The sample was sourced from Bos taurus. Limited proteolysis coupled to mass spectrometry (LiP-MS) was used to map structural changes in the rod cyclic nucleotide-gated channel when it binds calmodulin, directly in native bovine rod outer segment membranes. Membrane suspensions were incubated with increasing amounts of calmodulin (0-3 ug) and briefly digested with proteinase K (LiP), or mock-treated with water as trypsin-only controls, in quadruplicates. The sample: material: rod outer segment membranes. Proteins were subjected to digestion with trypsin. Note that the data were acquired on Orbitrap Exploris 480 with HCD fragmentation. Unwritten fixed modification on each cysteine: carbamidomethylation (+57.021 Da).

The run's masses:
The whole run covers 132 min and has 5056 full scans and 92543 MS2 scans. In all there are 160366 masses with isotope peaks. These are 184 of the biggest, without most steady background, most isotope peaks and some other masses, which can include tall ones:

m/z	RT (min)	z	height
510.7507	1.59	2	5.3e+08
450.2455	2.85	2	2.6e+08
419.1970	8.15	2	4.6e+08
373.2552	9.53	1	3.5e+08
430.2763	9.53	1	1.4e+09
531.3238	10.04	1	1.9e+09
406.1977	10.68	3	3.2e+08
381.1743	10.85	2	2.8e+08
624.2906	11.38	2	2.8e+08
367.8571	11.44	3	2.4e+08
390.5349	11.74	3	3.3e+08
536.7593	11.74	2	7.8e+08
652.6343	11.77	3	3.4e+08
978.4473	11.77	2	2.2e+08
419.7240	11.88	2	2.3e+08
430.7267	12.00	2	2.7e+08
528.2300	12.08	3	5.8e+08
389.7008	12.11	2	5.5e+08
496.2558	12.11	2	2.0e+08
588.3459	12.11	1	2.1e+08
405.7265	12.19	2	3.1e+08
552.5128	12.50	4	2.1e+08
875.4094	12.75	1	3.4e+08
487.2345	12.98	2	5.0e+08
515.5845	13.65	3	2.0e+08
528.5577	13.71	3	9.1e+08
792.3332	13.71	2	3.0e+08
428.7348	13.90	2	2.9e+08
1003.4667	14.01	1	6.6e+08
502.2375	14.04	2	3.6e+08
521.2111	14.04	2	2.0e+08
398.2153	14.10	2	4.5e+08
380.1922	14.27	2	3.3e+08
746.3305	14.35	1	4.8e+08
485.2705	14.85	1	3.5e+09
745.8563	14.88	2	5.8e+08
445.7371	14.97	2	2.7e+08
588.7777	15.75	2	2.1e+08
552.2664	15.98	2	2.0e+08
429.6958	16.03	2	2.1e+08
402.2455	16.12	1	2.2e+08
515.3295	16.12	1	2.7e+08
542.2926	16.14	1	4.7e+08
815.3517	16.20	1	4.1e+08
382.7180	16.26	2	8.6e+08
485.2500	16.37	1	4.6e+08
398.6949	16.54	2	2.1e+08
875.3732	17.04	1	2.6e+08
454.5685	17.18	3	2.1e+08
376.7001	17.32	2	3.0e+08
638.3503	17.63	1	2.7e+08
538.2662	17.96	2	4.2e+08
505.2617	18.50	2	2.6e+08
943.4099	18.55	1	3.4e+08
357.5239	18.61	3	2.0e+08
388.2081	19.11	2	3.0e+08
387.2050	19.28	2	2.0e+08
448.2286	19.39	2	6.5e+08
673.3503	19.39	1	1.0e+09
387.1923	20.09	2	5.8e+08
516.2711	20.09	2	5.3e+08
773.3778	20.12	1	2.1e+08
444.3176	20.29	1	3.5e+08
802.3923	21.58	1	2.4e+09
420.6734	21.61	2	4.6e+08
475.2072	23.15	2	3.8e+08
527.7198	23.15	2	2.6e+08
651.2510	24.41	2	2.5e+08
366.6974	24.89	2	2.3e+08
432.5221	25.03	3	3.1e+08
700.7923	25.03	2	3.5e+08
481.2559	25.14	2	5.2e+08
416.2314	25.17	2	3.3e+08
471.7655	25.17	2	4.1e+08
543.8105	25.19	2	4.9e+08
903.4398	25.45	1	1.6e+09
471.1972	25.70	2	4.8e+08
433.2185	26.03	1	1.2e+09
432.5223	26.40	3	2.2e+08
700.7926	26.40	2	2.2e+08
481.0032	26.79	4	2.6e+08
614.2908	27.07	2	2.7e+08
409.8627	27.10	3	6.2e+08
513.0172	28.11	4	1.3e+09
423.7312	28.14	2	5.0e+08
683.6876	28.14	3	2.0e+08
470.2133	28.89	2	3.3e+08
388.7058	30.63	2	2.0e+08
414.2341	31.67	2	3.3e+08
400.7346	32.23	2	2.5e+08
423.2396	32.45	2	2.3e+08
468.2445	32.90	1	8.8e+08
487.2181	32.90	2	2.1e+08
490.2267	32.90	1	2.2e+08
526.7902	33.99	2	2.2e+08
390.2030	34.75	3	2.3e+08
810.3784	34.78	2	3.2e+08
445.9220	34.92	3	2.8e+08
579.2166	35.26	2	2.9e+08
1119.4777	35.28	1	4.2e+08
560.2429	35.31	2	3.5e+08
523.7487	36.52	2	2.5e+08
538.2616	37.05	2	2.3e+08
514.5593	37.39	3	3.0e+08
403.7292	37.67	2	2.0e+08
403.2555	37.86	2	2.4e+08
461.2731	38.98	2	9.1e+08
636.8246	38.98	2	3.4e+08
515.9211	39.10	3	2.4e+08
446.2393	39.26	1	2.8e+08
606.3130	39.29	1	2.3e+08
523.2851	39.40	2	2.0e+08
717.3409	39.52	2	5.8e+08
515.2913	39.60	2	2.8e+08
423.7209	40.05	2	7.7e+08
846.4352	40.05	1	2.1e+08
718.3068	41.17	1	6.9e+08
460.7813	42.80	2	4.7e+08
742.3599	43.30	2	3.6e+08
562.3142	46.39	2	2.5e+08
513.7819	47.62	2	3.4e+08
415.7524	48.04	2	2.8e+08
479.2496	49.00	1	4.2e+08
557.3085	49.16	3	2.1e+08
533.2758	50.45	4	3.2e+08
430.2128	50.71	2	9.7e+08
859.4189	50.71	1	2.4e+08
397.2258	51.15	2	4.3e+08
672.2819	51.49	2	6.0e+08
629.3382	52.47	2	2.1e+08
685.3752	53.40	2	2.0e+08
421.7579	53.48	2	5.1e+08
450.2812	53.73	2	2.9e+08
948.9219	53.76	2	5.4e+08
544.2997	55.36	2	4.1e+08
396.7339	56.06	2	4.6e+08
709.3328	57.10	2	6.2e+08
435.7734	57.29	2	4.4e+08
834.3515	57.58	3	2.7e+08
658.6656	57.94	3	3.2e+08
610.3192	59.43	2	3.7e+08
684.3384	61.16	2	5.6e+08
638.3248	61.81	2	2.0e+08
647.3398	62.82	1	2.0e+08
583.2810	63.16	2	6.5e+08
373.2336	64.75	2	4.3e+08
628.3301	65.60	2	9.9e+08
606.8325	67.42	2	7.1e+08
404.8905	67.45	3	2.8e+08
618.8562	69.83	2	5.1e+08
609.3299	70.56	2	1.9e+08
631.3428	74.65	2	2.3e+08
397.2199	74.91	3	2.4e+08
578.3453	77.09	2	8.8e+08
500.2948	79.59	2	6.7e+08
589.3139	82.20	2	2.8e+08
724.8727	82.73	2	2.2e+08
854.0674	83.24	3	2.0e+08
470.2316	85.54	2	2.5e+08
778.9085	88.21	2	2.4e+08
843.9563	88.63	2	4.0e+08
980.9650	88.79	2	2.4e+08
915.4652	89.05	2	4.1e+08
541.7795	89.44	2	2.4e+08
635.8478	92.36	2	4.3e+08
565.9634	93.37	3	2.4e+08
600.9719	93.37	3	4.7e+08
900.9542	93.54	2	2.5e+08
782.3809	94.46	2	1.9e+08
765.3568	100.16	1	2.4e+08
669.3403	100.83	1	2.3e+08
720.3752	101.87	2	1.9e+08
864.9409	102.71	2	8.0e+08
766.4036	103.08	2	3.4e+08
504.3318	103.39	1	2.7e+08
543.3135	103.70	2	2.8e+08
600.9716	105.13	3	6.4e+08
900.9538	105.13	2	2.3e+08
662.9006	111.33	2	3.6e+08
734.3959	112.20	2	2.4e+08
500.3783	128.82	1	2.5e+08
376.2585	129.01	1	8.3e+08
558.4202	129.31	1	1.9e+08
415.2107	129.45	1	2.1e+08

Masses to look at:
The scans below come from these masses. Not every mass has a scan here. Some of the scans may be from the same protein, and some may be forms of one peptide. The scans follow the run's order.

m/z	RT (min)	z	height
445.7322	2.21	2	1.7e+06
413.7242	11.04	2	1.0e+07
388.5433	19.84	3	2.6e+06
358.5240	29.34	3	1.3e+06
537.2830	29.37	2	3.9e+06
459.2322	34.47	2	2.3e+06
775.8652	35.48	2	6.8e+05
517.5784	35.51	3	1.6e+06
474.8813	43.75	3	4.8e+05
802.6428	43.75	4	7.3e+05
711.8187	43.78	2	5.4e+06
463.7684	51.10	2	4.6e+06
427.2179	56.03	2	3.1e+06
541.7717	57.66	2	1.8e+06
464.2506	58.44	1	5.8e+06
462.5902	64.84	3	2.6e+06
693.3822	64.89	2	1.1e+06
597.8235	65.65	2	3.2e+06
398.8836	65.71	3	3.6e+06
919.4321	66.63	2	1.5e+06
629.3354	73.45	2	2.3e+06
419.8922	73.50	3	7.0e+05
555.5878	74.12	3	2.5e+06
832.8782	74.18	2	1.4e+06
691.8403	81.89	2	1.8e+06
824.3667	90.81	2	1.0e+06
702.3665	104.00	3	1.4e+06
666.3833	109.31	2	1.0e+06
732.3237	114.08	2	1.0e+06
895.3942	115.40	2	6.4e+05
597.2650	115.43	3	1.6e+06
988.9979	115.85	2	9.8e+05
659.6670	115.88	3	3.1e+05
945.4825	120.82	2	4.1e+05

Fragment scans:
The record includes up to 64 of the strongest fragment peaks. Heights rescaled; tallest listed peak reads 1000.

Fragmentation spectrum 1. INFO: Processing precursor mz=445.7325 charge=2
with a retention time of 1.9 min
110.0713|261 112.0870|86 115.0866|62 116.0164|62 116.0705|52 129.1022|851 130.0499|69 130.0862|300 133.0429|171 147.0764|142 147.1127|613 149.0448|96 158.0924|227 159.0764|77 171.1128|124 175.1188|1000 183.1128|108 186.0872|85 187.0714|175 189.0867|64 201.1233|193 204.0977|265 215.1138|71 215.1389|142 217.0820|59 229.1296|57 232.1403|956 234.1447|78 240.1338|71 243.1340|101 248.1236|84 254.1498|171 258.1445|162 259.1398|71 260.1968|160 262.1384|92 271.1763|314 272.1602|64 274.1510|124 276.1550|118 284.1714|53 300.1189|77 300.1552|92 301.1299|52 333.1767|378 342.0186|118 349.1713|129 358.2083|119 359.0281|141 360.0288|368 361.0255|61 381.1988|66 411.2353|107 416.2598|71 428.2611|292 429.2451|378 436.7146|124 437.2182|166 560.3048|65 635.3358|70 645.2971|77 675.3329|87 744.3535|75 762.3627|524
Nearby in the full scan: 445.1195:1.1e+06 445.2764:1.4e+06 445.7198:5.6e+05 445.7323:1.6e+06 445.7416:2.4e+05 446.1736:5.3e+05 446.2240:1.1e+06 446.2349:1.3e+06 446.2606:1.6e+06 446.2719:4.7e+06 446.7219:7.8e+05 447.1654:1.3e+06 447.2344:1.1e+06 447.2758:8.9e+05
What it could be: {"KSDNLGEK": "99%"}
Protein: Calretinin (CALB2, Q3ZBY3)
Interpreted peaks:
m/z 129.1022: y1-H2O
m/z 130.0862: y1-NH3
m/z 147.1127: y1
m/z 258.1445: y2-H2O
m/z 276.1550: y2
m/z 300.1552: internal-LGE
m/z 333.1767: y3
m/z 437.2182: precursor-NH3^2
m/z 560.3048: y5
m/z 675.3329: y6
m/z 744.3535: b7
m/z 762.3627: y7

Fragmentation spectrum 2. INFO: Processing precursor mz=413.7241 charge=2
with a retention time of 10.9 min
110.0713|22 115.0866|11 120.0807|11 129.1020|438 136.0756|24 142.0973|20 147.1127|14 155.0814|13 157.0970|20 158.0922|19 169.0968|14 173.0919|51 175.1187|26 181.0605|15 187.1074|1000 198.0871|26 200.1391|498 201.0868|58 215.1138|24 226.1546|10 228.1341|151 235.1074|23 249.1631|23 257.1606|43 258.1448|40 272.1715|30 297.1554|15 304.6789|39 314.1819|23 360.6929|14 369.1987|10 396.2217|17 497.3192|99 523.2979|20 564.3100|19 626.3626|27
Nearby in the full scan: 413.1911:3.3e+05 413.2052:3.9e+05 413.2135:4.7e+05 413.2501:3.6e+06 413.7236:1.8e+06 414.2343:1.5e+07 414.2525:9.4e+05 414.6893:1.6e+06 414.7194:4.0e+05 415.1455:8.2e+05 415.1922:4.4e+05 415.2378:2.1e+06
What it could be: {"AEEPKPR": "50%"}
Protein: Amino acid transporter (SLC1A2, A0A3Q1MR13), if the peptide is right
Interpreted peaks:
m/z 158.0922: y1-NH3
m/z 173.0919: a2
m/z 175.1187: y1
m/z 201.0868: b2
m/z 249.1631: y4^2
m/z 272.1715: y2
m/z 304.6789: y5-H2O^2
m/z 369.1987: y6-H2O^2
m/z 497.3192: y4
m/z 626.3626: y5

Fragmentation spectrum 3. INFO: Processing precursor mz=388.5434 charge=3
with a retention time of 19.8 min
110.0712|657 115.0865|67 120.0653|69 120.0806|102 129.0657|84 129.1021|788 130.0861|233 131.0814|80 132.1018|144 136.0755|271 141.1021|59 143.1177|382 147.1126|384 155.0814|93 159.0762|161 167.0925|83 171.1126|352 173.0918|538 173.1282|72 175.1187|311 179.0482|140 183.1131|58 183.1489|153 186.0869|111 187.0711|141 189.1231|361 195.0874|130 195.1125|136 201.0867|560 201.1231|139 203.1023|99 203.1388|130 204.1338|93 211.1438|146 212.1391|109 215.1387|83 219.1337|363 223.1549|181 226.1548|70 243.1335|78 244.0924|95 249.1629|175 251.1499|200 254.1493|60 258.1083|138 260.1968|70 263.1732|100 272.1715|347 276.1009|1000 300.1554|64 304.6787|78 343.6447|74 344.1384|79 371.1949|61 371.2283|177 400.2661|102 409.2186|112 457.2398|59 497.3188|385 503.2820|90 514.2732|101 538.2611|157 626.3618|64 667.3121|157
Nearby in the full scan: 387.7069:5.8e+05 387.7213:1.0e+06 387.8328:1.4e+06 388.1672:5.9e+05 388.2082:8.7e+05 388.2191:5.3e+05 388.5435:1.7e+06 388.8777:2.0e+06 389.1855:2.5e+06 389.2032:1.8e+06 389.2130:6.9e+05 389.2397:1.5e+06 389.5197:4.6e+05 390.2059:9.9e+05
What it could be: {"HLSAEEPKPR": "99%"}
Protein: Amino acid transporter (SLC1A2, A0A3Q1MR13)
Interpreted peaks:
m/z 110.0712: imm H
m/z 175.1187: y1
m/z 223.1549: a2
m/z 249.1629: y4^2
m/z 251.1499: b2
m/z 272.1715: y2
m/z 304.6787: y5-H2O^2
m/z 400.2661: y3
m/z 409.2186: b4
m/z 457.2398: y8^2
m/z 497.3188: y4
m/z 538.2611: b5
m/z 626.3618: y5

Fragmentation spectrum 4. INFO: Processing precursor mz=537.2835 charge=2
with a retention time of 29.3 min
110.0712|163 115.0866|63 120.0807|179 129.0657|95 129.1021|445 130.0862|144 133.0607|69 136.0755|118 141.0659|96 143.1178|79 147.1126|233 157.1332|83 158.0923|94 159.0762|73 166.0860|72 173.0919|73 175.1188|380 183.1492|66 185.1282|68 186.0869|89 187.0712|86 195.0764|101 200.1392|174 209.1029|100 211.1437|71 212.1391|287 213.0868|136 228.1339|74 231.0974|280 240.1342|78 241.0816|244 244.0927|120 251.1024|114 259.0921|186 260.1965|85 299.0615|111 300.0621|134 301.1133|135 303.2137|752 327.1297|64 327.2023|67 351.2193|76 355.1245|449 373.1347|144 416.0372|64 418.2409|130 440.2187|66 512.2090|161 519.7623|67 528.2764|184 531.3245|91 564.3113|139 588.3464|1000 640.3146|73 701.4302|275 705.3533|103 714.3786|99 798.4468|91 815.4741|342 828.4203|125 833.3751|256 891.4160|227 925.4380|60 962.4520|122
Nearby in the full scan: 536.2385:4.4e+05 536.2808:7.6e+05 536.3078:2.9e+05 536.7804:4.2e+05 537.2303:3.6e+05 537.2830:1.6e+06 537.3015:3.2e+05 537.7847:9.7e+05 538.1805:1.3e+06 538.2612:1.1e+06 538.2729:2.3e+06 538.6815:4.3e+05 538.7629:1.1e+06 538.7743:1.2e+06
What it could be: {"EENLGIDKR": "99%"}
Protein: Amino acid transporter (SLC1A2, A0A3Q1MR13)
Interpreted peaks:
m/z 158.0923: y1-NH3
m/z 175.1188: y1
m/z 200.1392: internal-NL-CO
m/z 228.1339: internal-NL
m/z 231.0974: a2
m/z 241.0816: b2-H2O
m/z 244.0927: internal-EN
m/z 259.0921: b2
m/z 303.2137: y2
m/z 351.2193: y6^2
m/z 355.1245: b3-H2O
m/z 373.1347: b3
m/z 418.2409: y3
m/z 528.2764: precursor-H2O^2
m/z 531.3245: y4
m/z 588.3464: y5
m/z 701.4302: y6
m/z 798.4468: y7-NH3
m/z 815.4741: y7

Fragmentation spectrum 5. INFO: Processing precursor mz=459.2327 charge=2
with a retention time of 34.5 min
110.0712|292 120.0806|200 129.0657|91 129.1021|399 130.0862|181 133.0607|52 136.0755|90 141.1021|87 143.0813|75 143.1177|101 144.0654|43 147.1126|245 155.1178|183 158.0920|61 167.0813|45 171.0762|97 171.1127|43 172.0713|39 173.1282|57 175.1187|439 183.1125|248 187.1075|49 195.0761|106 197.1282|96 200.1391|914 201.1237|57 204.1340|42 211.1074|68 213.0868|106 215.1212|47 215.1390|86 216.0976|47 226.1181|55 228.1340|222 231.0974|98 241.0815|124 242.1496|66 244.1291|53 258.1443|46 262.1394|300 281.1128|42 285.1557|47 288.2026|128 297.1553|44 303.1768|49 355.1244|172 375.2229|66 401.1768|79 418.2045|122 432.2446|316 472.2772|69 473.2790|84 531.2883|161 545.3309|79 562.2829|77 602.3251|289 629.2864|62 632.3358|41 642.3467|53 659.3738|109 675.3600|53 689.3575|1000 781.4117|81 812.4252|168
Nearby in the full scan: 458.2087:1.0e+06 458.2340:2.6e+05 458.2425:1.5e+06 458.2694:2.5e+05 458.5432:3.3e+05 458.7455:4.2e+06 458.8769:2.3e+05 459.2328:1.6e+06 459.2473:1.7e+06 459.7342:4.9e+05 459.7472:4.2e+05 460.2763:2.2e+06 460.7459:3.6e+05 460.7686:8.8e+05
Relative to scan 4, this peptide measures about 156.10 Da lighter. Moved by the same mass: scan 4's y2 to 147.1126 (y1 here), y3 to 262.1394 (y2 here), y4 to 375.2229 (y3 here), y5 to 432.2446 (y4 here), y6 to 545.3309 (y5 here).
What it could be: {"EENLGIDK": "99%"}
Protein: Amino acid transporter (SLC1A2, A0A3Q1MR13)
Interpreted peaks:
m/z 129.1021: y1-H2O
m/z 130.0862: y1-NH3
m/z 147.1126: y1
m/z 231.0974: a2
m/z 241.0815: b2-H2O
m/z 244.1291: y2-H2O
m/z 262.1394: y2
m/z 355.1244: b3-H2O
m/z 375.2229: y3
m/z 432.2446: y4
m/z 545.3309: y5
m/z 642.3467: y6-NH3
m/z 659.3738: y6

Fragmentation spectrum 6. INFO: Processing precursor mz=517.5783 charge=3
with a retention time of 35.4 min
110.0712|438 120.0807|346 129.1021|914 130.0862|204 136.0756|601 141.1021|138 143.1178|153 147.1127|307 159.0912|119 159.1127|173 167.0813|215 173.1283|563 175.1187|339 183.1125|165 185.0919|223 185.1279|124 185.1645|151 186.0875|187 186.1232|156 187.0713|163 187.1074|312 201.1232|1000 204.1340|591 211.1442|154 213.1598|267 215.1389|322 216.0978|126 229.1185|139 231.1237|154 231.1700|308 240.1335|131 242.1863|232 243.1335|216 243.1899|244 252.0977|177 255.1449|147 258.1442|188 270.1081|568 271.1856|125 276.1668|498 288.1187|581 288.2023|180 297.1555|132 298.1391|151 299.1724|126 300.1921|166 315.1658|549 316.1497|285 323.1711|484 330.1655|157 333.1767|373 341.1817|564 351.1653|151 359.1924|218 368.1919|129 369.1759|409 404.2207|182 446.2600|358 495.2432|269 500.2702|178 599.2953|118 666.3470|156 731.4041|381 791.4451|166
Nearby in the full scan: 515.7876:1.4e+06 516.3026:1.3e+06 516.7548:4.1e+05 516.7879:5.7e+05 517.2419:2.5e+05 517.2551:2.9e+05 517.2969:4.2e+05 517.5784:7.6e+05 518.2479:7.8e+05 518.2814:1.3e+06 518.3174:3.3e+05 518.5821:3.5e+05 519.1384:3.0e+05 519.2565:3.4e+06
What it could be: {"KHFDADGNGYIEGK": "90%"}
Protein: Calretinin (CALB2, Q3ZBY3)
Interpreted peaks:
m/z 110.0712: imm H
m/z 120.0807: imm F
m/z 129.1021: y1-H2O
m/z 130.0862: y1-NH3
m/z 136.0756: imm Y
m/z 147.1127: y1
m/z 186.1232: y2-H2O
m/z 187.1074: y2-NH3
m/z 204.1340: y2
m/z 315.1658: y3-H2O
m/z 316.1497: y3-NH3
m/z 333.1767: y3
m/z 446.2600: y4
m/z 599.2953: b5
m/z 666.3470: y6

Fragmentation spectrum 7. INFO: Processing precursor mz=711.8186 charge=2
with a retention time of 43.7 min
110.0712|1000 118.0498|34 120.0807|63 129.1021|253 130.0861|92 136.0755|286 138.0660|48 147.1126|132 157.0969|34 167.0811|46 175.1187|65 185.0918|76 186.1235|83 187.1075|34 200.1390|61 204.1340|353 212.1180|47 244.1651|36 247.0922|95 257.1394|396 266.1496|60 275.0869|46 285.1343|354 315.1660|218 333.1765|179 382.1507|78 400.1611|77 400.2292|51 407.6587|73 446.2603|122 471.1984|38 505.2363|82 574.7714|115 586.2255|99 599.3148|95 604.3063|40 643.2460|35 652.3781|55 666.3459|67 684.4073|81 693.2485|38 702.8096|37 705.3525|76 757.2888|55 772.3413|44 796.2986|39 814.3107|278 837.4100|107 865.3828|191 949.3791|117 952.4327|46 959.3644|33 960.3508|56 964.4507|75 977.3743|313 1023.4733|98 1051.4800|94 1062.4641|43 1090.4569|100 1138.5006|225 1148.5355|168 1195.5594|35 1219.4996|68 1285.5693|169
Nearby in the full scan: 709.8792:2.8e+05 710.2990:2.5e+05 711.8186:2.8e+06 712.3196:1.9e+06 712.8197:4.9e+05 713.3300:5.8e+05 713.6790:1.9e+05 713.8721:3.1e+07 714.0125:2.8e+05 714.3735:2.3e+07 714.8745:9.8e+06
Against scan 6, the neutral mass is about 128.09 Da lighter. Recurring here: scan 6's y1, y2, y3, y4 and y6. Moved by the same mass: that scan's b5 to 471.1984 (b4 here).
What it could be: {"HFDADGNGYIEGK": "99%"}
Protein: Calretinin (CALB2, Q3ZBY3)
Interpreted peaks:
m/z 110.0712: imm H
m/z 120.0807: imm F
m/z 129.1021: y1-H2O
m/z 130.0861: y1-NH3
m/z 136.0755: imm Y
m/z 147.1126: y1
m/z 186.1235: y2-H2O
m/z 187.1075: y2-NH3
m/z 204.1340: y2
m/z 257.1394: a2
m/z 285.1343: b2
m/z 315.1660: y3-H2O
m/z 333.1765: y3
m/z 382.1507: b3-H2O
m/z 400.1611: b3
m/z 407.6587: b8^2
m/z 446.2603: y4
m/z 471.1984: b4
m/z 586.2255: b5
m/z 643.2460: b6
m/z 666.3459: y6
m/z 702.8096: precursor-H2O^2
m/z 757.2888: b7
m/z 796.2986: b8-H2O
m/z 814.3107: b8
m/z 837.4100: y8
m/z 949.3791: a9
m/z 952.4327: y9
m/z 959.3644: b9-H2O
m/z 960.3508: b9-NH3
m/z 977.3743: b9
m/z 1023.4733: y10
m/z 1062.4641: a10
m/z 1090.4569: b10
m/z 1138.5006: y11
m/z 1219.4996: b11
m/z 1285.5693: y12

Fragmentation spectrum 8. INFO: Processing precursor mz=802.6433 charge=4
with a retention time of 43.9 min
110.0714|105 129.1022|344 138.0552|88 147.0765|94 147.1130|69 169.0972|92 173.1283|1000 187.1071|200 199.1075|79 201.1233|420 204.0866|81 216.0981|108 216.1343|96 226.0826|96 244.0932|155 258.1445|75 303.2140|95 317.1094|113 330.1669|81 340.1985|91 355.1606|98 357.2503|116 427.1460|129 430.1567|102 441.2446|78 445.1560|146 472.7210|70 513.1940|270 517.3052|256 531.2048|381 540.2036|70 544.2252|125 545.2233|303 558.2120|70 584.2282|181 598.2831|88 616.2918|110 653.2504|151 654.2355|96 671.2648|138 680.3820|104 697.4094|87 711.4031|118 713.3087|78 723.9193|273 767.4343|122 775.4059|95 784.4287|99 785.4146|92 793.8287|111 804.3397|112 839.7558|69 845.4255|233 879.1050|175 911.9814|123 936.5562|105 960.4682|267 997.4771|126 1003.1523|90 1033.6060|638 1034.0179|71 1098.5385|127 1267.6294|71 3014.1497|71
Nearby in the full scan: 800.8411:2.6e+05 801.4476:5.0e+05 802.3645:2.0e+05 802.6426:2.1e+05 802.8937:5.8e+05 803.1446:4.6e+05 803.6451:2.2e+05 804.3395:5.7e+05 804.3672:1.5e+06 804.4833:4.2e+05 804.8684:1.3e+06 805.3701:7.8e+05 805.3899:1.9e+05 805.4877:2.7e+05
What it could be: {"SLENETPNKEEDCQSPTSKPPKPEQPLK": "90%"}
Protein: Eukaryotic translation initiation factor 4B (EIF4B, F1MYS7)
Interpreted peaks:
m/z 129.1022: y1-H2O
m/z 147.1130: y1
m/z 173.1283: a2
m/z 199.1075: internal-TP
m/z 201.1233: b2
m/z 216.0981: internal-QS
m/z 216.1343: internal-SK
m/z 226.0826: internal-EN-H2O
m/z 244.0932: internal-EN
m/z 258.1445: internal-KE
m/z 330.1669: b3
m/z 340.1985: internal-PNK
m/z 355.1606: internal-PEQ
m/z 357.2503: y3
m/z 441.2446: internal-TPNK
m/z 517.3052: y9^2
m/z 598.2831: internal-PNKEE
m/z 711.4031: y6
m/z 713.3087: internal-PNKEED
m/z 723.9193: y13^2
m/z 767.4343: y14^2
m/z 845.4255: y22^3
m/z 879.1050: y23^3
m/z 936.5562: y8
m/z 1003.1523: y26^3
m/z 1033.6060: y9
m/z 1267.6294: y22^2

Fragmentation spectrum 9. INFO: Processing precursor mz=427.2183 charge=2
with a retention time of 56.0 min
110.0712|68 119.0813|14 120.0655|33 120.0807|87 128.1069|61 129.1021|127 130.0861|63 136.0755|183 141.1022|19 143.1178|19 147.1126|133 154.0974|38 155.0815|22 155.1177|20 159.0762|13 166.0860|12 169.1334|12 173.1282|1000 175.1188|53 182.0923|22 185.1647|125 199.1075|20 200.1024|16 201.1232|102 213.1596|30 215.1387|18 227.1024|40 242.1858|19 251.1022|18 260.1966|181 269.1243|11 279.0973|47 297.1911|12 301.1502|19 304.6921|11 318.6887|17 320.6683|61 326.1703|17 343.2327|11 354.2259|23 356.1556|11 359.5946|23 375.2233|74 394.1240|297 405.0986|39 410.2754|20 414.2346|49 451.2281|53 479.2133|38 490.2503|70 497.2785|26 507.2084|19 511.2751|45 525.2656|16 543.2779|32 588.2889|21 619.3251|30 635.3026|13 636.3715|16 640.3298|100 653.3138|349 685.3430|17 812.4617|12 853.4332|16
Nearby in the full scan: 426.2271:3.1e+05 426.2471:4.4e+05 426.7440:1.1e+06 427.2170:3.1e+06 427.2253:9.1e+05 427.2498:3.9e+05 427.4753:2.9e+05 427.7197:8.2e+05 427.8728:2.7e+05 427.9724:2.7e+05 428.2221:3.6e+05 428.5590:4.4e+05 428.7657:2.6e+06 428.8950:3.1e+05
What it could be: {"SIYDDLK": "99%"}
Protein: Amino acid transporter (SLC1A2, A0A3Q1MR13)
Interpreted peaks:
m/z 129.1021: y1-H2O
m/z 130.0861: y1-NH3
m/z 136.0755: imm Y
m/z 147.1126: y1
m/z 173.1282: a2
m/z 201.1232: b2
m/z 242.1858: y2-H2O
m/z 251.1022: internal-YD-CO
m/z 260.1966: y2
m/z 279.0973: internal-YD
m/z 375.2233: y3
m/z 394.1240: internal-YDD
m/z 479.2133: b4
m/z 490.2503: y4
m/z 507.2084: internal-IYDD
m/z 635.3026: y5-H2O
m/z 653.3138: y5
m/z 853.4332: precursor

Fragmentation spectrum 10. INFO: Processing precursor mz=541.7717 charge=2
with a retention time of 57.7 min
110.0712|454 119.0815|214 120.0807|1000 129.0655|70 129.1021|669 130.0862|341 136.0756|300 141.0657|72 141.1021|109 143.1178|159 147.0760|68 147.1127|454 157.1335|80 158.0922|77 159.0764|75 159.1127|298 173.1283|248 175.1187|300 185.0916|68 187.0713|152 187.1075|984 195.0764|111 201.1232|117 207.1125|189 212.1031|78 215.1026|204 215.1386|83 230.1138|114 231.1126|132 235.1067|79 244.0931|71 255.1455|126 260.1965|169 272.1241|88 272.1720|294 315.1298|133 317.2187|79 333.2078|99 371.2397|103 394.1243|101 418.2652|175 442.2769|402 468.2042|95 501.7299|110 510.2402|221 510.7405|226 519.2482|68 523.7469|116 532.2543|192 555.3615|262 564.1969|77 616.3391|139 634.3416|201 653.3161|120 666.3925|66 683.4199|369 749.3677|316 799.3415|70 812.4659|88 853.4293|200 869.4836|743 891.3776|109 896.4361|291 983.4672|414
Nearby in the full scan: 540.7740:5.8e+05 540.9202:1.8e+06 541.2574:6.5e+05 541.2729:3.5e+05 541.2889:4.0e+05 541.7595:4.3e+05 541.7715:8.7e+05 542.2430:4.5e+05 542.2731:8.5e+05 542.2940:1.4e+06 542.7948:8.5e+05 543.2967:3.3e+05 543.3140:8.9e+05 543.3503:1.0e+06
Against scan 9, this peptide measures about 229.11 Da heavier. Recurring here: that scan's y1, y2 and y5.
What it could be: {"TQSIYDDLK": "95%"}
Protein: Amino acid transporter (SLC1A2, A0A3Q1MR13)
Interpreted peaks:
m/z 129.1021: y1-H2O
m/z 130.0862: y1-NH3
m/z 136.0756: imm Y
m/z 147.1127: y1
m/z 212.1031: b2-H2O
m/z 230.1138: b2
m/z 260.1965: y2
m/z 653.3161: y5
m/z 749.3677: y6-NH3
m/z 853.4293: y7

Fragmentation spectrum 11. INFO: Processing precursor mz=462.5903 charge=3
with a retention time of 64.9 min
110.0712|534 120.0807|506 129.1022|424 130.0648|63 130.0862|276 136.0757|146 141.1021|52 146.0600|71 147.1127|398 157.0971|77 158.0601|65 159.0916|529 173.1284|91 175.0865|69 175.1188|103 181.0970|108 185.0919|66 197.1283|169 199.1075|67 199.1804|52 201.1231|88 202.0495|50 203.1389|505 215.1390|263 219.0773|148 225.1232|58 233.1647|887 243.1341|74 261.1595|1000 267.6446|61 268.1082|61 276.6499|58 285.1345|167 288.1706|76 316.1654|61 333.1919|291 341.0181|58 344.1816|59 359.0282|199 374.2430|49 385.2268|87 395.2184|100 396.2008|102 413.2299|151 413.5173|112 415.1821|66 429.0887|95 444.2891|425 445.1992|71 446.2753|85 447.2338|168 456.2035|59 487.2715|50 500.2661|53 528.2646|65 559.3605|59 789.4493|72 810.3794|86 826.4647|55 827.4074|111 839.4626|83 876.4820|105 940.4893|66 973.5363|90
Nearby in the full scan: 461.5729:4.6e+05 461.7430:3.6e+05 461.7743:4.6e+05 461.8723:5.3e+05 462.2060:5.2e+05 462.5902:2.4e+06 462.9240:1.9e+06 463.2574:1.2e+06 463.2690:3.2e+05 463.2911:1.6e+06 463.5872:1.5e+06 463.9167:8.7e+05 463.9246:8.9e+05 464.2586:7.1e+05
What it could be: {"KFHPSTEIIWK": "99%"}
Protein: CD58 molecule (CD58, A0AAA9S547)
Interpreted peaks:
m/z 110.0712: imm H
m/z 120.0807: imm F
m/z 129.1022: y1-H2O
m/z 130.0862: y1-NH3
m/z 147.1127: y1
m/z 159.0916: imm W
m/z 316.1654: y2-NH3
m/z 333.1919: y2
m/z 344.1816: internal-TEI
m/z 395.2184: b3-H2O
m/z 396.2008: b3-NH3
m/z 413.2299: b3
m/z 415.1821: internal-PSTE
m/z 446.2753: y3
m/z 487.2715: y8^2
m/z 528.2646: internal-PSTEI
m/z 559.3605: y4
m/z 789.4493: y6
m/z 810.3794: b7-NH3
m/z 827.4074: b7
m/z 876.4820: y7
m/z 940.4893: b8
m/z 973.5363: y8

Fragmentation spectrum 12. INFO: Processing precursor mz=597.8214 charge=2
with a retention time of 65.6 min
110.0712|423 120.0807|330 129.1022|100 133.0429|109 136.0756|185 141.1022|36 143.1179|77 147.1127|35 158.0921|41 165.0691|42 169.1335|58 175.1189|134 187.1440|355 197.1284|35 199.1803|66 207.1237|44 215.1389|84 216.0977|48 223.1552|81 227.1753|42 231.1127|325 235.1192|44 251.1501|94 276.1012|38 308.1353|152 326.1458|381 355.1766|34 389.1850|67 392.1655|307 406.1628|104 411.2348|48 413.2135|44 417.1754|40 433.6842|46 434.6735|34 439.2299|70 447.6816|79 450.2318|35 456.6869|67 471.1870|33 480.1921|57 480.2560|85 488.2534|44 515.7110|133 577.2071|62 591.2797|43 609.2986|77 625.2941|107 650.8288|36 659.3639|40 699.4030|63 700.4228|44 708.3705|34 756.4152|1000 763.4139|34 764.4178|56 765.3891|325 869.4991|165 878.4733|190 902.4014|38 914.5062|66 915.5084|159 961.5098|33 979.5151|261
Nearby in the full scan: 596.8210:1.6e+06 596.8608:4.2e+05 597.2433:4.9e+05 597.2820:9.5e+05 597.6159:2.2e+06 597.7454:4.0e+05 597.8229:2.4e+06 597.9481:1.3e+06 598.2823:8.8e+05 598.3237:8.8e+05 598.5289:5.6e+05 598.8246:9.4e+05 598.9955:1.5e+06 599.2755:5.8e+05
What it could be: {"TSHLPWAVAGR": "90%"}
Protein: Saccharopine dehydrogenase-like oxidoreductase (SCCPDH, Q3T067)
Interpreted peaks:
m/z 110.0712: imm H
m/z 158.0921: y1-NH3
m/z 175.1189: y1
m/z 308.1353: b3-H2O
m/z 326.1458: b3
m/z 355.1766: internal-PWA
m/z 411.2348: a4
m/z 439.2299: b4
m/z 659.3639: y6
m/z 756.4152: y7
m/z 869.4991: y8

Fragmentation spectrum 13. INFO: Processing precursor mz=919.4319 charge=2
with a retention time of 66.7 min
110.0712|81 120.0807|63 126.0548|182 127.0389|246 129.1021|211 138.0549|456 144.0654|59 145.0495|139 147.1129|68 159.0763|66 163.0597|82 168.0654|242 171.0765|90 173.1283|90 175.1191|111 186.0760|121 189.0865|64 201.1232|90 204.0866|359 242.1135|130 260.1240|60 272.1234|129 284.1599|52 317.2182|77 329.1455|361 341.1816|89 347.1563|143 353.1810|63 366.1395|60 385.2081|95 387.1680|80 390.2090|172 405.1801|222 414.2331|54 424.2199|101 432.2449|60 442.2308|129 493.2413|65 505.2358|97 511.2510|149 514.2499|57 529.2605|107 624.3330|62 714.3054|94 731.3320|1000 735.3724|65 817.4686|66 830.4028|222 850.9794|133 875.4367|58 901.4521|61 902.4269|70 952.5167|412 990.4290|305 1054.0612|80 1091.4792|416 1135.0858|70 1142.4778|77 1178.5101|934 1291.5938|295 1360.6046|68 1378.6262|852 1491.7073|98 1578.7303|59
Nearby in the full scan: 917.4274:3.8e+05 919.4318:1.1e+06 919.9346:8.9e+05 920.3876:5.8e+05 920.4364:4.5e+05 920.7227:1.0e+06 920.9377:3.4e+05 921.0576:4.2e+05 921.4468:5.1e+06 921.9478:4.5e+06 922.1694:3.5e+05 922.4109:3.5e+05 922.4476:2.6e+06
What it could be: {"TSASISLSTCVPEDNTR": "99%"}
Protein: CD58 molecule (CD58, A0AAA9S547)
Interpreted peaks:
m/z 159.0763: internal-SA
m/z 171.0765: b2-H2O
m/z 173.1283: internal-SI-CO
m/z 175.1191: y1
m/z 189.0865: b2
m/z 201.1232: internal-SI
m/z 242.1135: b3-H2O
m/z 260.1240: b3
m/z 329.1455: b4-H2O
m/z 347.1563: b4
m/z 390.2090: y3
m/z 442.2308: b5-H2O
m/z 505.2358: y4
m/z 529.2605: b6-H2O
m/z 714.3054: y6-NH3
m/z 731.3320: y6
m/z 830.4028: y7
m/z 990.4290: y8
m/z 1091.4792: y9
m/z 1178.5101: y10
m/z 1291.5938: y11
m/z 1360.6046: y12-H2O
m/z 1378.6262: y12
m/z 1491.7073: y13
m/z 1578.7303: y14

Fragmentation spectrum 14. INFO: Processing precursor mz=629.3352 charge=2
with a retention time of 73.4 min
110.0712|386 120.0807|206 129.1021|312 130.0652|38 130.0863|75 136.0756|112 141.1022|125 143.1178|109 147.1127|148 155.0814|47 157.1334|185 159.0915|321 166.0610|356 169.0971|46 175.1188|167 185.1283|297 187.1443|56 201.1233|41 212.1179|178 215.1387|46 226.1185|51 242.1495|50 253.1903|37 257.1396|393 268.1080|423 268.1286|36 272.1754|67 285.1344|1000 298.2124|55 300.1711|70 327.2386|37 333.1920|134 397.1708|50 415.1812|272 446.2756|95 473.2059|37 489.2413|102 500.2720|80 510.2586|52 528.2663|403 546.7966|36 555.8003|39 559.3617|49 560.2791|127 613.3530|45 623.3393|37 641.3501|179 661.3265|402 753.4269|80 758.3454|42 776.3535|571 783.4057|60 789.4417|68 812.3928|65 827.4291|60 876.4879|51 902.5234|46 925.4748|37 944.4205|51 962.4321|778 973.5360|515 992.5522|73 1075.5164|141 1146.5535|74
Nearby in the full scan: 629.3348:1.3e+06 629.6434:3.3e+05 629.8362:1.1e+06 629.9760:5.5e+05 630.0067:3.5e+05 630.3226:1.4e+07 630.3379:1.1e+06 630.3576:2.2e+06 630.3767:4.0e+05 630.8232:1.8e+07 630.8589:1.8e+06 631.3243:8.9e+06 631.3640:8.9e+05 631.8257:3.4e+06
Against scan 11, this peptide measures about 128.09 Da lighter. Shared peaks include that scan's y1, y2, y3, y4, y7 and y8. Moved by the same mass: that scan's b3 to 285.1344 (b2 here), b8 to 812.3928 (b7 here).
What it could be: {"FHPSTEIIWK": "99%"}
Protein: CD58 molecule (CD58, A0AAA9S547)
Interpreted peaks:
m/z 110.0712: imm H
m/z 120.0807: imm F
m/z 129.1021: y1-H2O
m/z 130.0863: y1-NH3
m/z 147.1127: y1
m/z 159.0915: imm W
m/z 257.1396: a2
m/z 285.1344: b2
m/z 333.1920: y2
m/z 415.1812: internal-PSTE
m/z 446.2756: y3
m/z 528.2663: internal-PSTEI
m/z 546.7966: y9-H2O^2
m/z 555.8003: y9^2
m/z 559.3617: y4
m/z 641.3501: internal-PSTEII
m/z 812.3928: b7
m/z 876.4879: y7
m/z 925.4748: b8
m/z 973.5360: y8
Likely co-fragmented peptide: LAIWDTAGQER, 2+, precursor 630.32. Ions: y1 175.1188, b2 185.1283, b3 298.2124, y4 489.2413, y5 560.2791, y6 661.3265, y7 776.3535, y8 962.4321, y9 1075.5164, y10 1146.5535

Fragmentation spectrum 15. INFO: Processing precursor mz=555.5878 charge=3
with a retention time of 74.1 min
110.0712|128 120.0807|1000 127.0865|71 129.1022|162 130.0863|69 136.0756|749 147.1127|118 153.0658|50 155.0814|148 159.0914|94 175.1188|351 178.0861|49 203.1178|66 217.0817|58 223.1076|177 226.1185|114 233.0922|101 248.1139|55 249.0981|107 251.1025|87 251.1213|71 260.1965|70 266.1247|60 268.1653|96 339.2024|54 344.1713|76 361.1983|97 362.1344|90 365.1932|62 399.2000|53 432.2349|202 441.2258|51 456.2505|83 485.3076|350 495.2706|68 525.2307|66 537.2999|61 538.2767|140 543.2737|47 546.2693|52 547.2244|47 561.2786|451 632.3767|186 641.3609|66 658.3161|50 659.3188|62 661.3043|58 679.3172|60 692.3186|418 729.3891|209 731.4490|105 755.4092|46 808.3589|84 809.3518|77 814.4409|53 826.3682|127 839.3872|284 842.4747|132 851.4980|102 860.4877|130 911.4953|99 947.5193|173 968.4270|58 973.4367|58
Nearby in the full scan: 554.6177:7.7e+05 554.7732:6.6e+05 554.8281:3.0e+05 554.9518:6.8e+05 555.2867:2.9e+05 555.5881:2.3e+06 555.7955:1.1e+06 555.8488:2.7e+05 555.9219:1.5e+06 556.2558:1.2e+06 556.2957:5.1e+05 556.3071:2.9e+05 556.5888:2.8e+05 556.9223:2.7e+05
What it could be: {"QHVGSSTEFMEAWR": "99%"}
Protein: Calretinin (CALB2, Q3ZBY3)
Interpreted peaks:
m/z 110.0712: imm H
m/z 120.0807: imm F
m/z 159.0914: imm W
m/z 175.1188: y1
m/z 248.1139: b2-H2O
m/z 249.0981: b2-NH3
m/z 266.1247: b2
m/z 344.1713: y2-NH3
m/z 361.1983: y2
m/z 365.1932: b3
m/z 432.2349: y3
m/z 561.2786: y4
m/z 679.3172: b7-H2O
m/z 692.3186: y5
m/z 808.3589: b8-H2O
m/z 826.3682: b8
m/z 839.3872: y6
m/z 968.4270: y7
m/z 973.4367: b9

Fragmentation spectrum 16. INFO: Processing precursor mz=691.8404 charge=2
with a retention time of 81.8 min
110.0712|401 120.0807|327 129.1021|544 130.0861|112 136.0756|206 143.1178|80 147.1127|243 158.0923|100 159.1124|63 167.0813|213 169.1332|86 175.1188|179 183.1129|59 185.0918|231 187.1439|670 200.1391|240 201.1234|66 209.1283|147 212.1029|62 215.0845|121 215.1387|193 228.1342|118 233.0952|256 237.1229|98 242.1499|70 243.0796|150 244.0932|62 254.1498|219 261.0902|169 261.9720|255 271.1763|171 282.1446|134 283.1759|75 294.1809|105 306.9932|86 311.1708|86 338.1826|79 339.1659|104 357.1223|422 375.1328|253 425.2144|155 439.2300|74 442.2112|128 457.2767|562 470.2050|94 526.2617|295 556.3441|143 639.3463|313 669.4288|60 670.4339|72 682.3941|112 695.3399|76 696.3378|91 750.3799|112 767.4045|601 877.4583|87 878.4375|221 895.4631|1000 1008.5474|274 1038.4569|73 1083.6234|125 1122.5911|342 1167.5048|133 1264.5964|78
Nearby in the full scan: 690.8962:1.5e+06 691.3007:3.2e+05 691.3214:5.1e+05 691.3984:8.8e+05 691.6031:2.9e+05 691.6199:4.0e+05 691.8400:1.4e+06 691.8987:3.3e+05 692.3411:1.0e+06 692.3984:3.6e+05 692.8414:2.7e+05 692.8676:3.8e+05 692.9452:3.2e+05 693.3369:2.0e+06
What it could be: {"EMNIQQLTSYR": "99%"}
Protein: Calretinin (CALB2, Q3ZBY3)
Interpreted peaks:
m/z 136.0756: imm Y
m/z 158.0923: y1-NH3
m/z 175.1188: y1
m/z 187.1439: internal-LT-CO
m/z 200.1391: internal-NI-CO
m/z 215.1387: internal-LT
m/z 228.1342: internal-NI
m/z 233.0952: a2
m/z 242.1499: internal-IQ
m/z 243.0796: b2-H2O
m/z 261.0902: b2
m/z 311.1708: y5-H2O^2
m/z 338.1826: y2
m/z 357.1223: b3-H2O
m/z 375.1328: b3
m/z 425.2144: y3
m/z 439.2300: y7-H2O^2
m/z 470.2050: b4-H2O
m/z 526.2617: y4
m/z 639.3463: y5
m/z 750.3799: y6-NH3
m/z 767.4045: y6
m/z 877.4583: y7-H2O
m/z 878.4375: y7-NH3
m/z 895.4631: y7
m/z 1008.5474: y8
m/z 1122.5911: y9

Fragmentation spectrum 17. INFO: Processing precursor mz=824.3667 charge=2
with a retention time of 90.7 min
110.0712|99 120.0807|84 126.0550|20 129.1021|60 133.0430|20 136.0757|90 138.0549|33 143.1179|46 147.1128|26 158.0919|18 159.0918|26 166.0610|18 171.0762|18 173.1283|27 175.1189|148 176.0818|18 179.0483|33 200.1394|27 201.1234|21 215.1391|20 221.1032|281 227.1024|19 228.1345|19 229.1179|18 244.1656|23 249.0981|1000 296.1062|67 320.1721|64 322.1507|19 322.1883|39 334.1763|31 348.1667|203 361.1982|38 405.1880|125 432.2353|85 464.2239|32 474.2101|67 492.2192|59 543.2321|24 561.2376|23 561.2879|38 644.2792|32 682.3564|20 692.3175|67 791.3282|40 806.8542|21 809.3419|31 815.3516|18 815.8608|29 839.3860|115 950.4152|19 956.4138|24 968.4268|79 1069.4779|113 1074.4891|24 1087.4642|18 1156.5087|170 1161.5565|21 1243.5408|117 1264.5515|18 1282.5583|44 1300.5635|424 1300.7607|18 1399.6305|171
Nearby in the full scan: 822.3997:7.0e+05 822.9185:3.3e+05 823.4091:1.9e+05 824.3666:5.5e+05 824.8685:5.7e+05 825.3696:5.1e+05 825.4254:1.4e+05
Against scan 15, this peptide measures about 17.02 Da lighter. The peaks in common include that scan's y1, y2, y3, y5, y6 and y7. Shifted by that mass: scan 15's b2 to 249.0981, b3 to 348.1667, b8 to 809.3419, b9 to 956.4138.
What it could be: {"(pyro)-QHVGSSTEFMEAWR": "99%"}
Protein: Calretinin (CALB2, Q3ZBY3)
Interpreted peaks:
m/z 110.0712: imm H
m/z 120.0807: imm F
m/z 158.0919: y1-NH3
m/z 159.0918: imm W
m/z 175.1189: y1
m/z 221.1032: a2
m/z 249.0981: b2
m/z 320.1721: a3
m/z 348.1667: b3
m/z 361.1982: y2
m/z 405.1880: b4
m/z 432.2353: y3
m/z 464.2239: a5
m/z 474.2101: b5-H2O
m/z 492.2192: b5
m/z 561.2376: b6-H2O
m/z 692.3175: y5
m/z 791.3282: b8-H2O
m/z 809.3419: b8
m/z 815.3516: precursor-H2O^2
m/z 839.3860: y6
m/z 950.4152: y7-H2O
m/z 956.4138: b9
m/z 968.4268: y7
m/z 1069.4779: y8
m/z 1156.5087: y9
m/z 1243.5408: y10
m/z 1282.5583: y11-H2O
m/z 1300.5635: y11
m/z 1399.6305: y12

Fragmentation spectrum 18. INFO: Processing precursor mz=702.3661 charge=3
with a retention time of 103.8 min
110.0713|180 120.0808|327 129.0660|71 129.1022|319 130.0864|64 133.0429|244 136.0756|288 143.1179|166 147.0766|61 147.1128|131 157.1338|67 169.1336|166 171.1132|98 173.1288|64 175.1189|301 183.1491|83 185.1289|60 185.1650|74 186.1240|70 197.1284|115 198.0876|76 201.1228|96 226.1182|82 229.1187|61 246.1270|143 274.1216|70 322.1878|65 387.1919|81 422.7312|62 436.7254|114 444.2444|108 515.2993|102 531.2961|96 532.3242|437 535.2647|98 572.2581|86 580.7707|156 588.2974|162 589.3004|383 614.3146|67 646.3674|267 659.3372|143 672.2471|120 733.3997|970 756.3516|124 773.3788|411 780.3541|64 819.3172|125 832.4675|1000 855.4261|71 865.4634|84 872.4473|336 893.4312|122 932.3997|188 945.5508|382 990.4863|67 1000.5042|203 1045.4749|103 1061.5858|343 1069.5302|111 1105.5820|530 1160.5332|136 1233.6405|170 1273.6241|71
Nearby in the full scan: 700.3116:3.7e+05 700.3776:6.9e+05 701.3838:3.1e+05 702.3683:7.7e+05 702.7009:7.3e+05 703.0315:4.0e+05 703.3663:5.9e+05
What it could be: {"KSDLSQNVQCIVSNPLFR": "99%"}
Protein: CD58 molecule (CD58, A0AAA9S547)
Interpreted peaks:
m/z 120.0808: imm F
m/z 133.0429: imm C(cam)
m/z 173.1288: internal-LS-CO
m/z 175.1189: y1
m/z 201.1228: internal-LS
m/z 229.1187: internal-DL
m/z 246.1270: internal-CI-CO
m/z 274.1216: internal-CI
m/z 322.1878: y2
m/z 387.1919: b7^2
m/z 436.7254: b8^2
m/z 444.2444: b4
m/z 515.2993: y4-NH3
m/z 532.3242: y4
m/z 572.2581: b10-NH3^2
m/z 580.7707: b10^2
m/z 646.3674: y5
m/z 659.3372: b6
m/z 733.3997: y6
m/z 756.3516: b7-NH3
m/z 773.3788: b7
m/z 832.4675: y7
m/z 855.4261: b8-NH3
m/z 872.4473: b8
m/z 945.5508: y8
m/z 1000.5042: b9
m/z 1105.5820: y9
m/z 1160.5332: b10
m/z 1233.6405: y10
m/z 1273.6241: b11

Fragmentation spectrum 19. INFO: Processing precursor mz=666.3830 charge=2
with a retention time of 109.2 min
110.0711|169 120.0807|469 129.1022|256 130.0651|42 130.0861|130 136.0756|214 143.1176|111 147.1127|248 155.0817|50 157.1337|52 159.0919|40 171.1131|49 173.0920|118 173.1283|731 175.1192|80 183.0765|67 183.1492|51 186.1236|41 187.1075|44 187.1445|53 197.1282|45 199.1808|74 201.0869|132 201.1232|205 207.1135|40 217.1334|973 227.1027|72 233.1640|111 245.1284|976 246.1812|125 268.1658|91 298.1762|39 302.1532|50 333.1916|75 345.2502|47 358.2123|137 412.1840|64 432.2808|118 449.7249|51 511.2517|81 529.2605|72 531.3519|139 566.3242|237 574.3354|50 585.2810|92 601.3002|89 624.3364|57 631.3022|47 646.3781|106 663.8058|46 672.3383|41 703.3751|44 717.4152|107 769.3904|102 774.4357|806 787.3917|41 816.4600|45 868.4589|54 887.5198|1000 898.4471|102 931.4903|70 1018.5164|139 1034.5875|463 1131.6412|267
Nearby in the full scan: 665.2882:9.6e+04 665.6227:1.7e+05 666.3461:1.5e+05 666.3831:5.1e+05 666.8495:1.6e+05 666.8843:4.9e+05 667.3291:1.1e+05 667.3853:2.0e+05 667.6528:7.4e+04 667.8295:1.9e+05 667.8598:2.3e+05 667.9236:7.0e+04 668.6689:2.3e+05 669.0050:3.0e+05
What it could be: {"SIPFLGADVSVVK": "99%"}
Protein: Saccharopine dehydrogenase-like oxidoreductase (SCCPDH, Q3T067)
Interpreted peaks:
m/z 120.0807: imm F
m/z 129.1022: y1-H2O
m/z 130.0861: y1-NH3
m/z 143.1176: internal-LG-CO
m/z 147.1127: y1
m/z 171.1131: internal-LG
m/z 173.1283: a2
m/z 187.1075: internal-VS
m/z 201.1232: b2
m/z 217.1334: internal-PF-CO
m/z 245.1284: internal-PF
m/z 246.1812: y2
m/z 298.1762: b3
m/z 345.2502: y3
m/z 358.2123: internal-IPF
m/z 432.2808: y4
m/z 531.3519: y5
m/z 566.3242: y11^2
m/z 601.3002: internal-PFLGAD
m/z 646.3781: y6
m/z 717.4152: y7
m/z 774.4357: y8
m/z 887.5198: y9
m/z 1034.5875: y10
m/z 1131.6412: y11

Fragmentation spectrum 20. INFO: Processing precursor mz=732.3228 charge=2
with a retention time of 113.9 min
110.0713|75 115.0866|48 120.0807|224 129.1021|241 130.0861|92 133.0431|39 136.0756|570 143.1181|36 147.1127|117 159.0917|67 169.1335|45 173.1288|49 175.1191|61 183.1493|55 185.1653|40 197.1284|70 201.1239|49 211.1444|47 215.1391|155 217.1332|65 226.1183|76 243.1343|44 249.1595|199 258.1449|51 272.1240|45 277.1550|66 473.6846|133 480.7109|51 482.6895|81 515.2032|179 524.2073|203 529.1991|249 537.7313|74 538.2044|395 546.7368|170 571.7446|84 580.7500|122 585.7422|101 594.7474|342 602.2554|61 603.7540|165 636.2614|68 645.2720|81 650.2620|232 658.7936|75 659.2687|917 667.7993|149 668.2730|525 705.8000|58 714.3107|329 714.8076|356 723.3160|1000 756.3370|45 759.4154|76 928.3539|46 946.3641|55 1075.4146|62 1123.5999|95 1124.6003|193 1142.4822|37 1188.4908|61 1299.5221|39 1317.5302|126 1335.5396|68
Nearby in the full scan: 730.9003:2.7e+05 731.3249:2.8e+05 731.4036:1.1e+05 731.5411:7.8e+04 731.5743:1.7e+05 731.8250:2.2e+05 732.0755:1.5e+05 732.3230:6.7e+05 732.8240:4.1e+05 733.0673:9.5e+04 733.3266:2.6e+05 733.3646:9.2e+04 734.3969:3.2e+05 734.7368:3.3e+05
What it could be: {"ELENFFQELEK and a calcium ion in place of two protons (+37.947 Da), position not fixed by the fragments": "40%"}
Protein: Calretinin (CALB2, Q3ZBY3), if the peptide is right
Interpreted peaks:
m/z 120.0807: imm F
m/z 129.1021: y1-H2O
m/z 130.0861: y1-NH3
m/z 147.1127: y1
m/z 215.1391: a2
m/z 243.1343: b2
m/z 258.1449: y2-H2O
m/z 602.2554: y9-H2O^2
m/z 658.7936: y10-H2O^2
m/z 667.7993: y10^2
m/z 723.3160: precursor-H2O^2
m/z 928.3539: b7-H2O
m/z 946.3641: b7
m/z 1075.4146: b8
m/z 1188.4908: b9
m/z 1299.5221: b10-H2O
m/z 1317.5302: b10

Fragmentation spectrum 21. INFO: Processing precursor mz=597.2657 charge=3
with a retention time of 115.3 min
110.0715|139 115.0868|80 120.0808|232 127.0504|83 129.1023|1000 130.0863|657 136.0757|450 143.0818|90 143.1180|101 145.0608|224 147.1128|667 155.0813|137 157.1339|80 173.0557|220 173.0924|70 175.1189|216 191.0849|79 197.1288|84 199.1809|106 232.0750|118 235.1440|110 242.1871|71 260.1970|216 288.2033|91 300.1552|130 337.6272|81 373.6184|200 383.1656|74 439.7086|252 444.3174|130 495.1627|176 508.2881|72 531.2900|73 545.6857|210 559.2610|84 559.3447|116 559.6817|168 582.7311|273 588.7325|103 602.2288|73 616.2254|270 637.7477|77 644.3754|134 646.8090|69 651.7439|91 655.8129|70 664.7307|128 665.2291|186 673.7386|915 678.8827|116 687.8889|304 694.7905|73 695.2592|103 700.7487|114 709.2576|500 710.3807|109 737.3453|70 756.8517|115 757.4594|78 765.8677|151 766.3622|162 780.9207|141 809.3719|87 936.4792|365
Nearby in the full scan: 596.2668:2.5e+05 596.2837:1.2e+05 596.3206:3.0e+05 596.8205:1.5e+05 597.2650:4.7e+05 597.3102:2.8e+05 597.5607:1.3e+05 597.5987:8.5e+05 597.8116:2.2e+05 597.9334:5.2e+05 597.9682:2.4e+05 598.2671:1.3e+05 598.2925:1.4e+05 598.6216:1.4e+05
What it could be: {"DGSGYIDENELDALLK with a calcium ion in place of two protons (+37.947 Da) (unlocalised)": "90%"}
Protein: Calretinin (CALB2, Q3ZBY3)
Interpreted peaks:
m/z 129.1023: y1-H2O
m/z 130.0863: y1-NH3
m/z 136.0757: imm Y
m/z 145.0608: a2
m/z 147.1128: y1
m/z 173.0557: b2
m/z 242.1871: y2-H2O
m/z 260.1970: y2
m/z 300.1552: internal-LDA
m/z 444.3174: y4
m/z 559.3447: y5
m/z 646.8090: y11-H2O^2
m/z 655.8129: y11^2
m/z 737.3453: y12^2
m/z 756.8517: y13-H2O^2
m/z 809.3719: y14^2

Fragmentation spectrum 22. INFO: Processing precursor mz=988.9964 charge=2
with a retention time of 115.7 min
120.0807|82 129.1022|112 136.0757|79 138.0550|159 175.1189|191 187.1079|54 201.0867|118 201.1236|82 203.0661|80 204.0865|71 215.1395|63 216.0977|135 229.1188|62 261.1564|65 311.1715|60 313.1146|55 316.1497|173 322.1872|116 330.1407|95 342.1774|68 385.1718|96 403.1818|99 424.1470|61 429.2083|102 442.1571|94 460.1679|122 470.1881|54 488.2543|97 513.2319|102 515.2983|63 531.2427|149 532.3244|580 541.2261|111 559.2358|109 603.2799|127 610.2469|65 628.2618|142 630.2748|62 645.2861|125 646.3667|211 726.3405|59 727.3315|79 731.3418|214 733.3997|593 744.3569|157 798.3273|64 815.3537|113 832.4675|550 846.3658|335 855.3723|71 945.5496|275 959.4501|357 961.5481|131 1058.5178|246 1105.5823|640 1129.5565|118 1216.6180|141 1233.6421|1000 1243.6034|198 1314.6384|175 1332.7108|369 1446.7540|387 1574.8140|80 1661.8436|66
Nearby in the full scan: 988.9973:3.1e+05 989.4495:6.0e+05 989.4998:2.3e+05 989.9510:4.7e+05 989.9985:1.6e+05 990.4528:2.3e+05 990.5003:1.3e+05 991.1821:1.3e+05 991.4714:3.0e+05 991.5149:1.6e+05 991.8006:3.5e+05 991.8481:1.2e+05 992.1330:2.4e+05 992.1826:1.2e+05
Compared with scan 18, this peptide measures about 128.10 Da lighter. The peaks in common include scan 18's y2, y4, y5, y6, y7, y8, y9 and y10. Shifted by that mass: that scan's b4 to 316.1497 (b3 here), b6 to 531.2427 (b5 here), b7 to 645.2861 (b6 here), b8 to 744.3569 (b7 here).
What it could be: {"SDLSQNVQCIVSNPLFR": "99%"}
Protein: CD58 molecule (CD58, A0AAA9S547)
Interpreted peaks:
m/z 120.0807: imm F
m/z 175.1189: y1
m/z 187.1079: internal-VS
m/z 201.1236: internal-LS
m/z 203.0661: b2
m/z 216.0977: internal-SQ
m/z 229.1188: internal-DL
m/z 316.1497: b3
m/z 322.1872: y2
m/z 330.1407: internal-SQN
m/z 342.1774: internal-QNV
m/z 385.1718: b4-H2O
m/z 403.1818: b4
m/z 429.2083: internal-SQNV
m/z 513.2319: b5-H2O
m/z 515.2983: y4-NH3
m/z 531.2427: b5
m/z 532.3244: y4
m/z 628.2618: b6-NH3
m/z 645.2861: b6
m/z 646.3667: y5
m/z 726.3405: b7-H2O
m/z 727.3315: b7-NH3
m/z 733.3997: y6
m/z 744.3569: b7
m/z 832.4675: y7
m/z 945.5496: y8
m/z 1105.5823: y9
m/z 1216.6180: y10-NH3
m/z 1233.6421: y10
m/z 1332.7108: y11
m/z 1446.7540: y12
m/z 1574.8140: y13
m/z 1661.8436: y14

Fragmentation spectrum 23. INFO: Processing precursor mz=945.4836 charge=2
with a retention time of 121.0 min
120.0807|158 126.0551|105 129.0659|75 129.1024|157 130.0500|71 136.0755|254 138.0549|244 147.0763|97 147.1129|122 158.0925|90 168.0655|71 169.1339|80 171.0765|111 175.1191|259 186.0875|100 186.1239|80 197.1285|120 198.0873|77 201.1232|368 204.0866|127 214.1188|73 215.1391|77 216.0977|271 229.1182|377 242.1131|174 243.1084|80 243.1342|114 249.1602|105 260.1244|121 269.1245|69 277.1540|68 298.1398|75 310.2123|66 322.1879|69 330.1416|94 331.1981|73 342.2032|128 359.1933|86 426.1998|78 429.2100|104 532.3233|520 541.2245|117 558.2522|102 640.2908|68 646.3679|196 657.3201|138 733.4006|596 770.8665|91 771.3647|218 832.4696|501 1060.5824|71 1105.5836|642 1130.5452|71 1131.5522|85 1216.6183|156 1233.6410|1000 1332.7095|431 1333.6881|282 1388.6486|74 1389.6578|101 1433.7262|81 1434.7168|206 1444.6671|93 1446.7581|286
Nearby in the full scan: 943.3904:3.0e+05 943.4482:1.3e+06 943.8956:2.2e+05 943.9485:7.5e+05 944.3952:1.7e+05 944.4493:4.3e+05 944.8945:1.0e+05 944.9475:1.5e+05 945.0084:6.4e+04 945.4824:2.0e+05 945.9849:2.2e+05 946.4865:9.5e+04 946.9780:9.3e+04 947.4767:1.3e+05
Relative to scan 22, the neutral mass is about 87.03 Da lighter. Recurring here: that scan's y4, y5, y6, y7, y9, y10, y11 and y12. Moved by the same mass: scan 22's b3 to 229.1182 (b2 here), b6 to 558.2522 (b5 here), b7 to 657.3201 (b6 here).
What it could be: {"DLSQNVQCIVSNPLFR": "99%"}
Protein: CD58 molecule (CD58, A0AAA9S547)
Interpreted peaks:
m/z 120.0807: imm F
m/z 158.0925: y1-NH3
m/z 175.1191: y1
m/z 186.1239: internal-NV-CO
m/z 198.0873: internal-SQ-H2O
m/z 201.1232: a2
m/z 214.1188: internal-NV
m/z 216.0977: internal-SQ
m/z 229.1182: b2
m/z 243.1084: internal-QN
m/z 298.1398: b3-H2O
m/z 322.1879: y2
m/z 330.1416: internal-SQN
m/z 426.1998: b4-H2O
m/z 429.2100: internal-SQNV
m/z 532.3233: y4
m/z 541.2245: b5-NH3
m/z 558.2522: b5
m/z 640.2908: b6-NH3
m/z 646.3679: y5
m/z 657.3201: b6
m/z 733.4006: y6
m/z 832.4696: y7
m/z 1105.5836: y9
m/z 1216.6183: y10-NH3
m/z 1233.6410: y10
m/z 1332.7095: y11
m/z 1446.7581: y12

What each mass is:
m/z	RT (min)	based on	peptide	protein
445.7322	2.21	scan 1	KSDNLGEK	CALB2
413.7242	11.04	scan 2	AEEPKPR (only a guess)	SLC1A2, if the peptide is right
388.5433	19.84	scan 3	HLSAEEPKPR	SLC1A2
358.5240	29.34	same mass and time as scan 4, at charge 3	EENLGIDKR	SLC1A2
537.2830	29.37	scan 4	EENLGIDKR	SLC1A2
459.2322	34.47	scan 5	EENLGIDK	SLC1A2
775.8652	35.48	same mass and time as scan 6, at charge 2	KHFDADGNGYIEGK	CALB2
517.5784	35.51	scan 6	KHFDADGNGYIEGK	CALB2
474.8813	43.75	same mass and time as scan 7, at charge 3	HFDADGNGYIEGK	CALB2
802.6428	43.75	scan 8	SLENETPNKEEDCQSPTSKPPKPEQPLK	EIF4B
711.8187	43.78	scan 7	HFDADGNGYIEGK	CALB2
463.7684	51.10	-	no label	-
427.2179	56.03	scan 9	SIYDDLK	SLC1A2
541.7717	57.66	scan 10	TQSIYDDLK	SLC1A2
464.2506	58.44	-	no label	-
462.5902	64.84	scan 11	KFHPSTEIIWK	CD58
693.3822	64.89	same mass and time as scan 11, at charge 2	KFHPSTEIIWK	CD58
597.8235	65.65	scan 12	TSHLPWAVAGR	SCCPDH
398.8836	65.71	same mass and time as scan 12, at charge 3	TSHLPWAVAGR	SCCPDH
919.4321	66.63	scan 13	TSASISLSTCVPEDNTR	CD58
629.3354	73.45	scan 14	FHPSTEIIWK	CD58
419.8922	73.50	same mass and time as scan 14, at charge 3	FHPSTEIIWK	CD58
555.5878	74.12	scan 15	QHVGSSTEFMEAWR	CALB2
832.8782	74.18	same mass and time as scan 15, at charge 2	QHVGSSTEFMEAWR	CALB2
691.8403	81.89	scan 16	EMNIQQLTSYR	CALB2
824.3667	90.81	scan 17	(pyro)-QHVGSSTEFMEAWR	CALB2
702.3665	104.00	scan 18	KSDLSQNVQCIVSNPLFR	CD58
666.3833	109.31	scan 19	SIPFLGADVSVVK	SCCPDH
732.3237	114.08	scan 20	ELENFFQELEK and a calcium ion in place of two protons (+37.947 Da), position not fixed by the fragments (only a guess)	CALB2, if the peptide is right
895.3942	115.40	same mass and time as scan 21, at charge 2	DGSGYIDENELDALLK + a calcium ion in place of two protons (+37.947 Da) (site open)	CALB2
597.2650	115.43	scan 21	DGSGYIDENELDALLK, carrying a calcium ion in place of two protons (+37.947 Da) at an undetermined site	CALB2
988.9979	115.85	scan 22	SDLSQNVQCIVSNPLFR	CD58
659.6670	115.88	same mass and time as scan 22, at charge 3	SDLSQNVQCIVSNPLFR	CD58
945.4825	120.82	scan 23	DLSQNVQCIVSNPLFR	CD58

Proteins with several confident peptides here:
- Scans 1, 6, 7, 15, 16, 17 and 21: 6 peptides of Calretinin (CALB2, Q3ZBY3). These scans cover residues 26-39, 60-67, 104-117, 210-225 and 234-244 of its 271 residues. Scan 20 may belong here too.
- Scans 3, 4, 5, 9 and 10: 5 peptides of Amino acid transporter (SLC1A2, A0A3Q1MR13). These scans cover residues 33-42, 387-395 and 530-538 of its 642 residues. Scan 2 may belong here too.
- Scans 11, 13, 14, 18, 22 and 23: 6 peptides of CD58 molecule (CD58, A0AAA9S547). These scans cover residues 124-134 and 261-295 of its 323 residues.
- Scans 12 and 19: 2 peptides of Saccharopine dehydrogenase-like oxidoreductase (SCCPDH, Q3T067). These scans cover residues 37-47 and 245-257 of its 429 residues.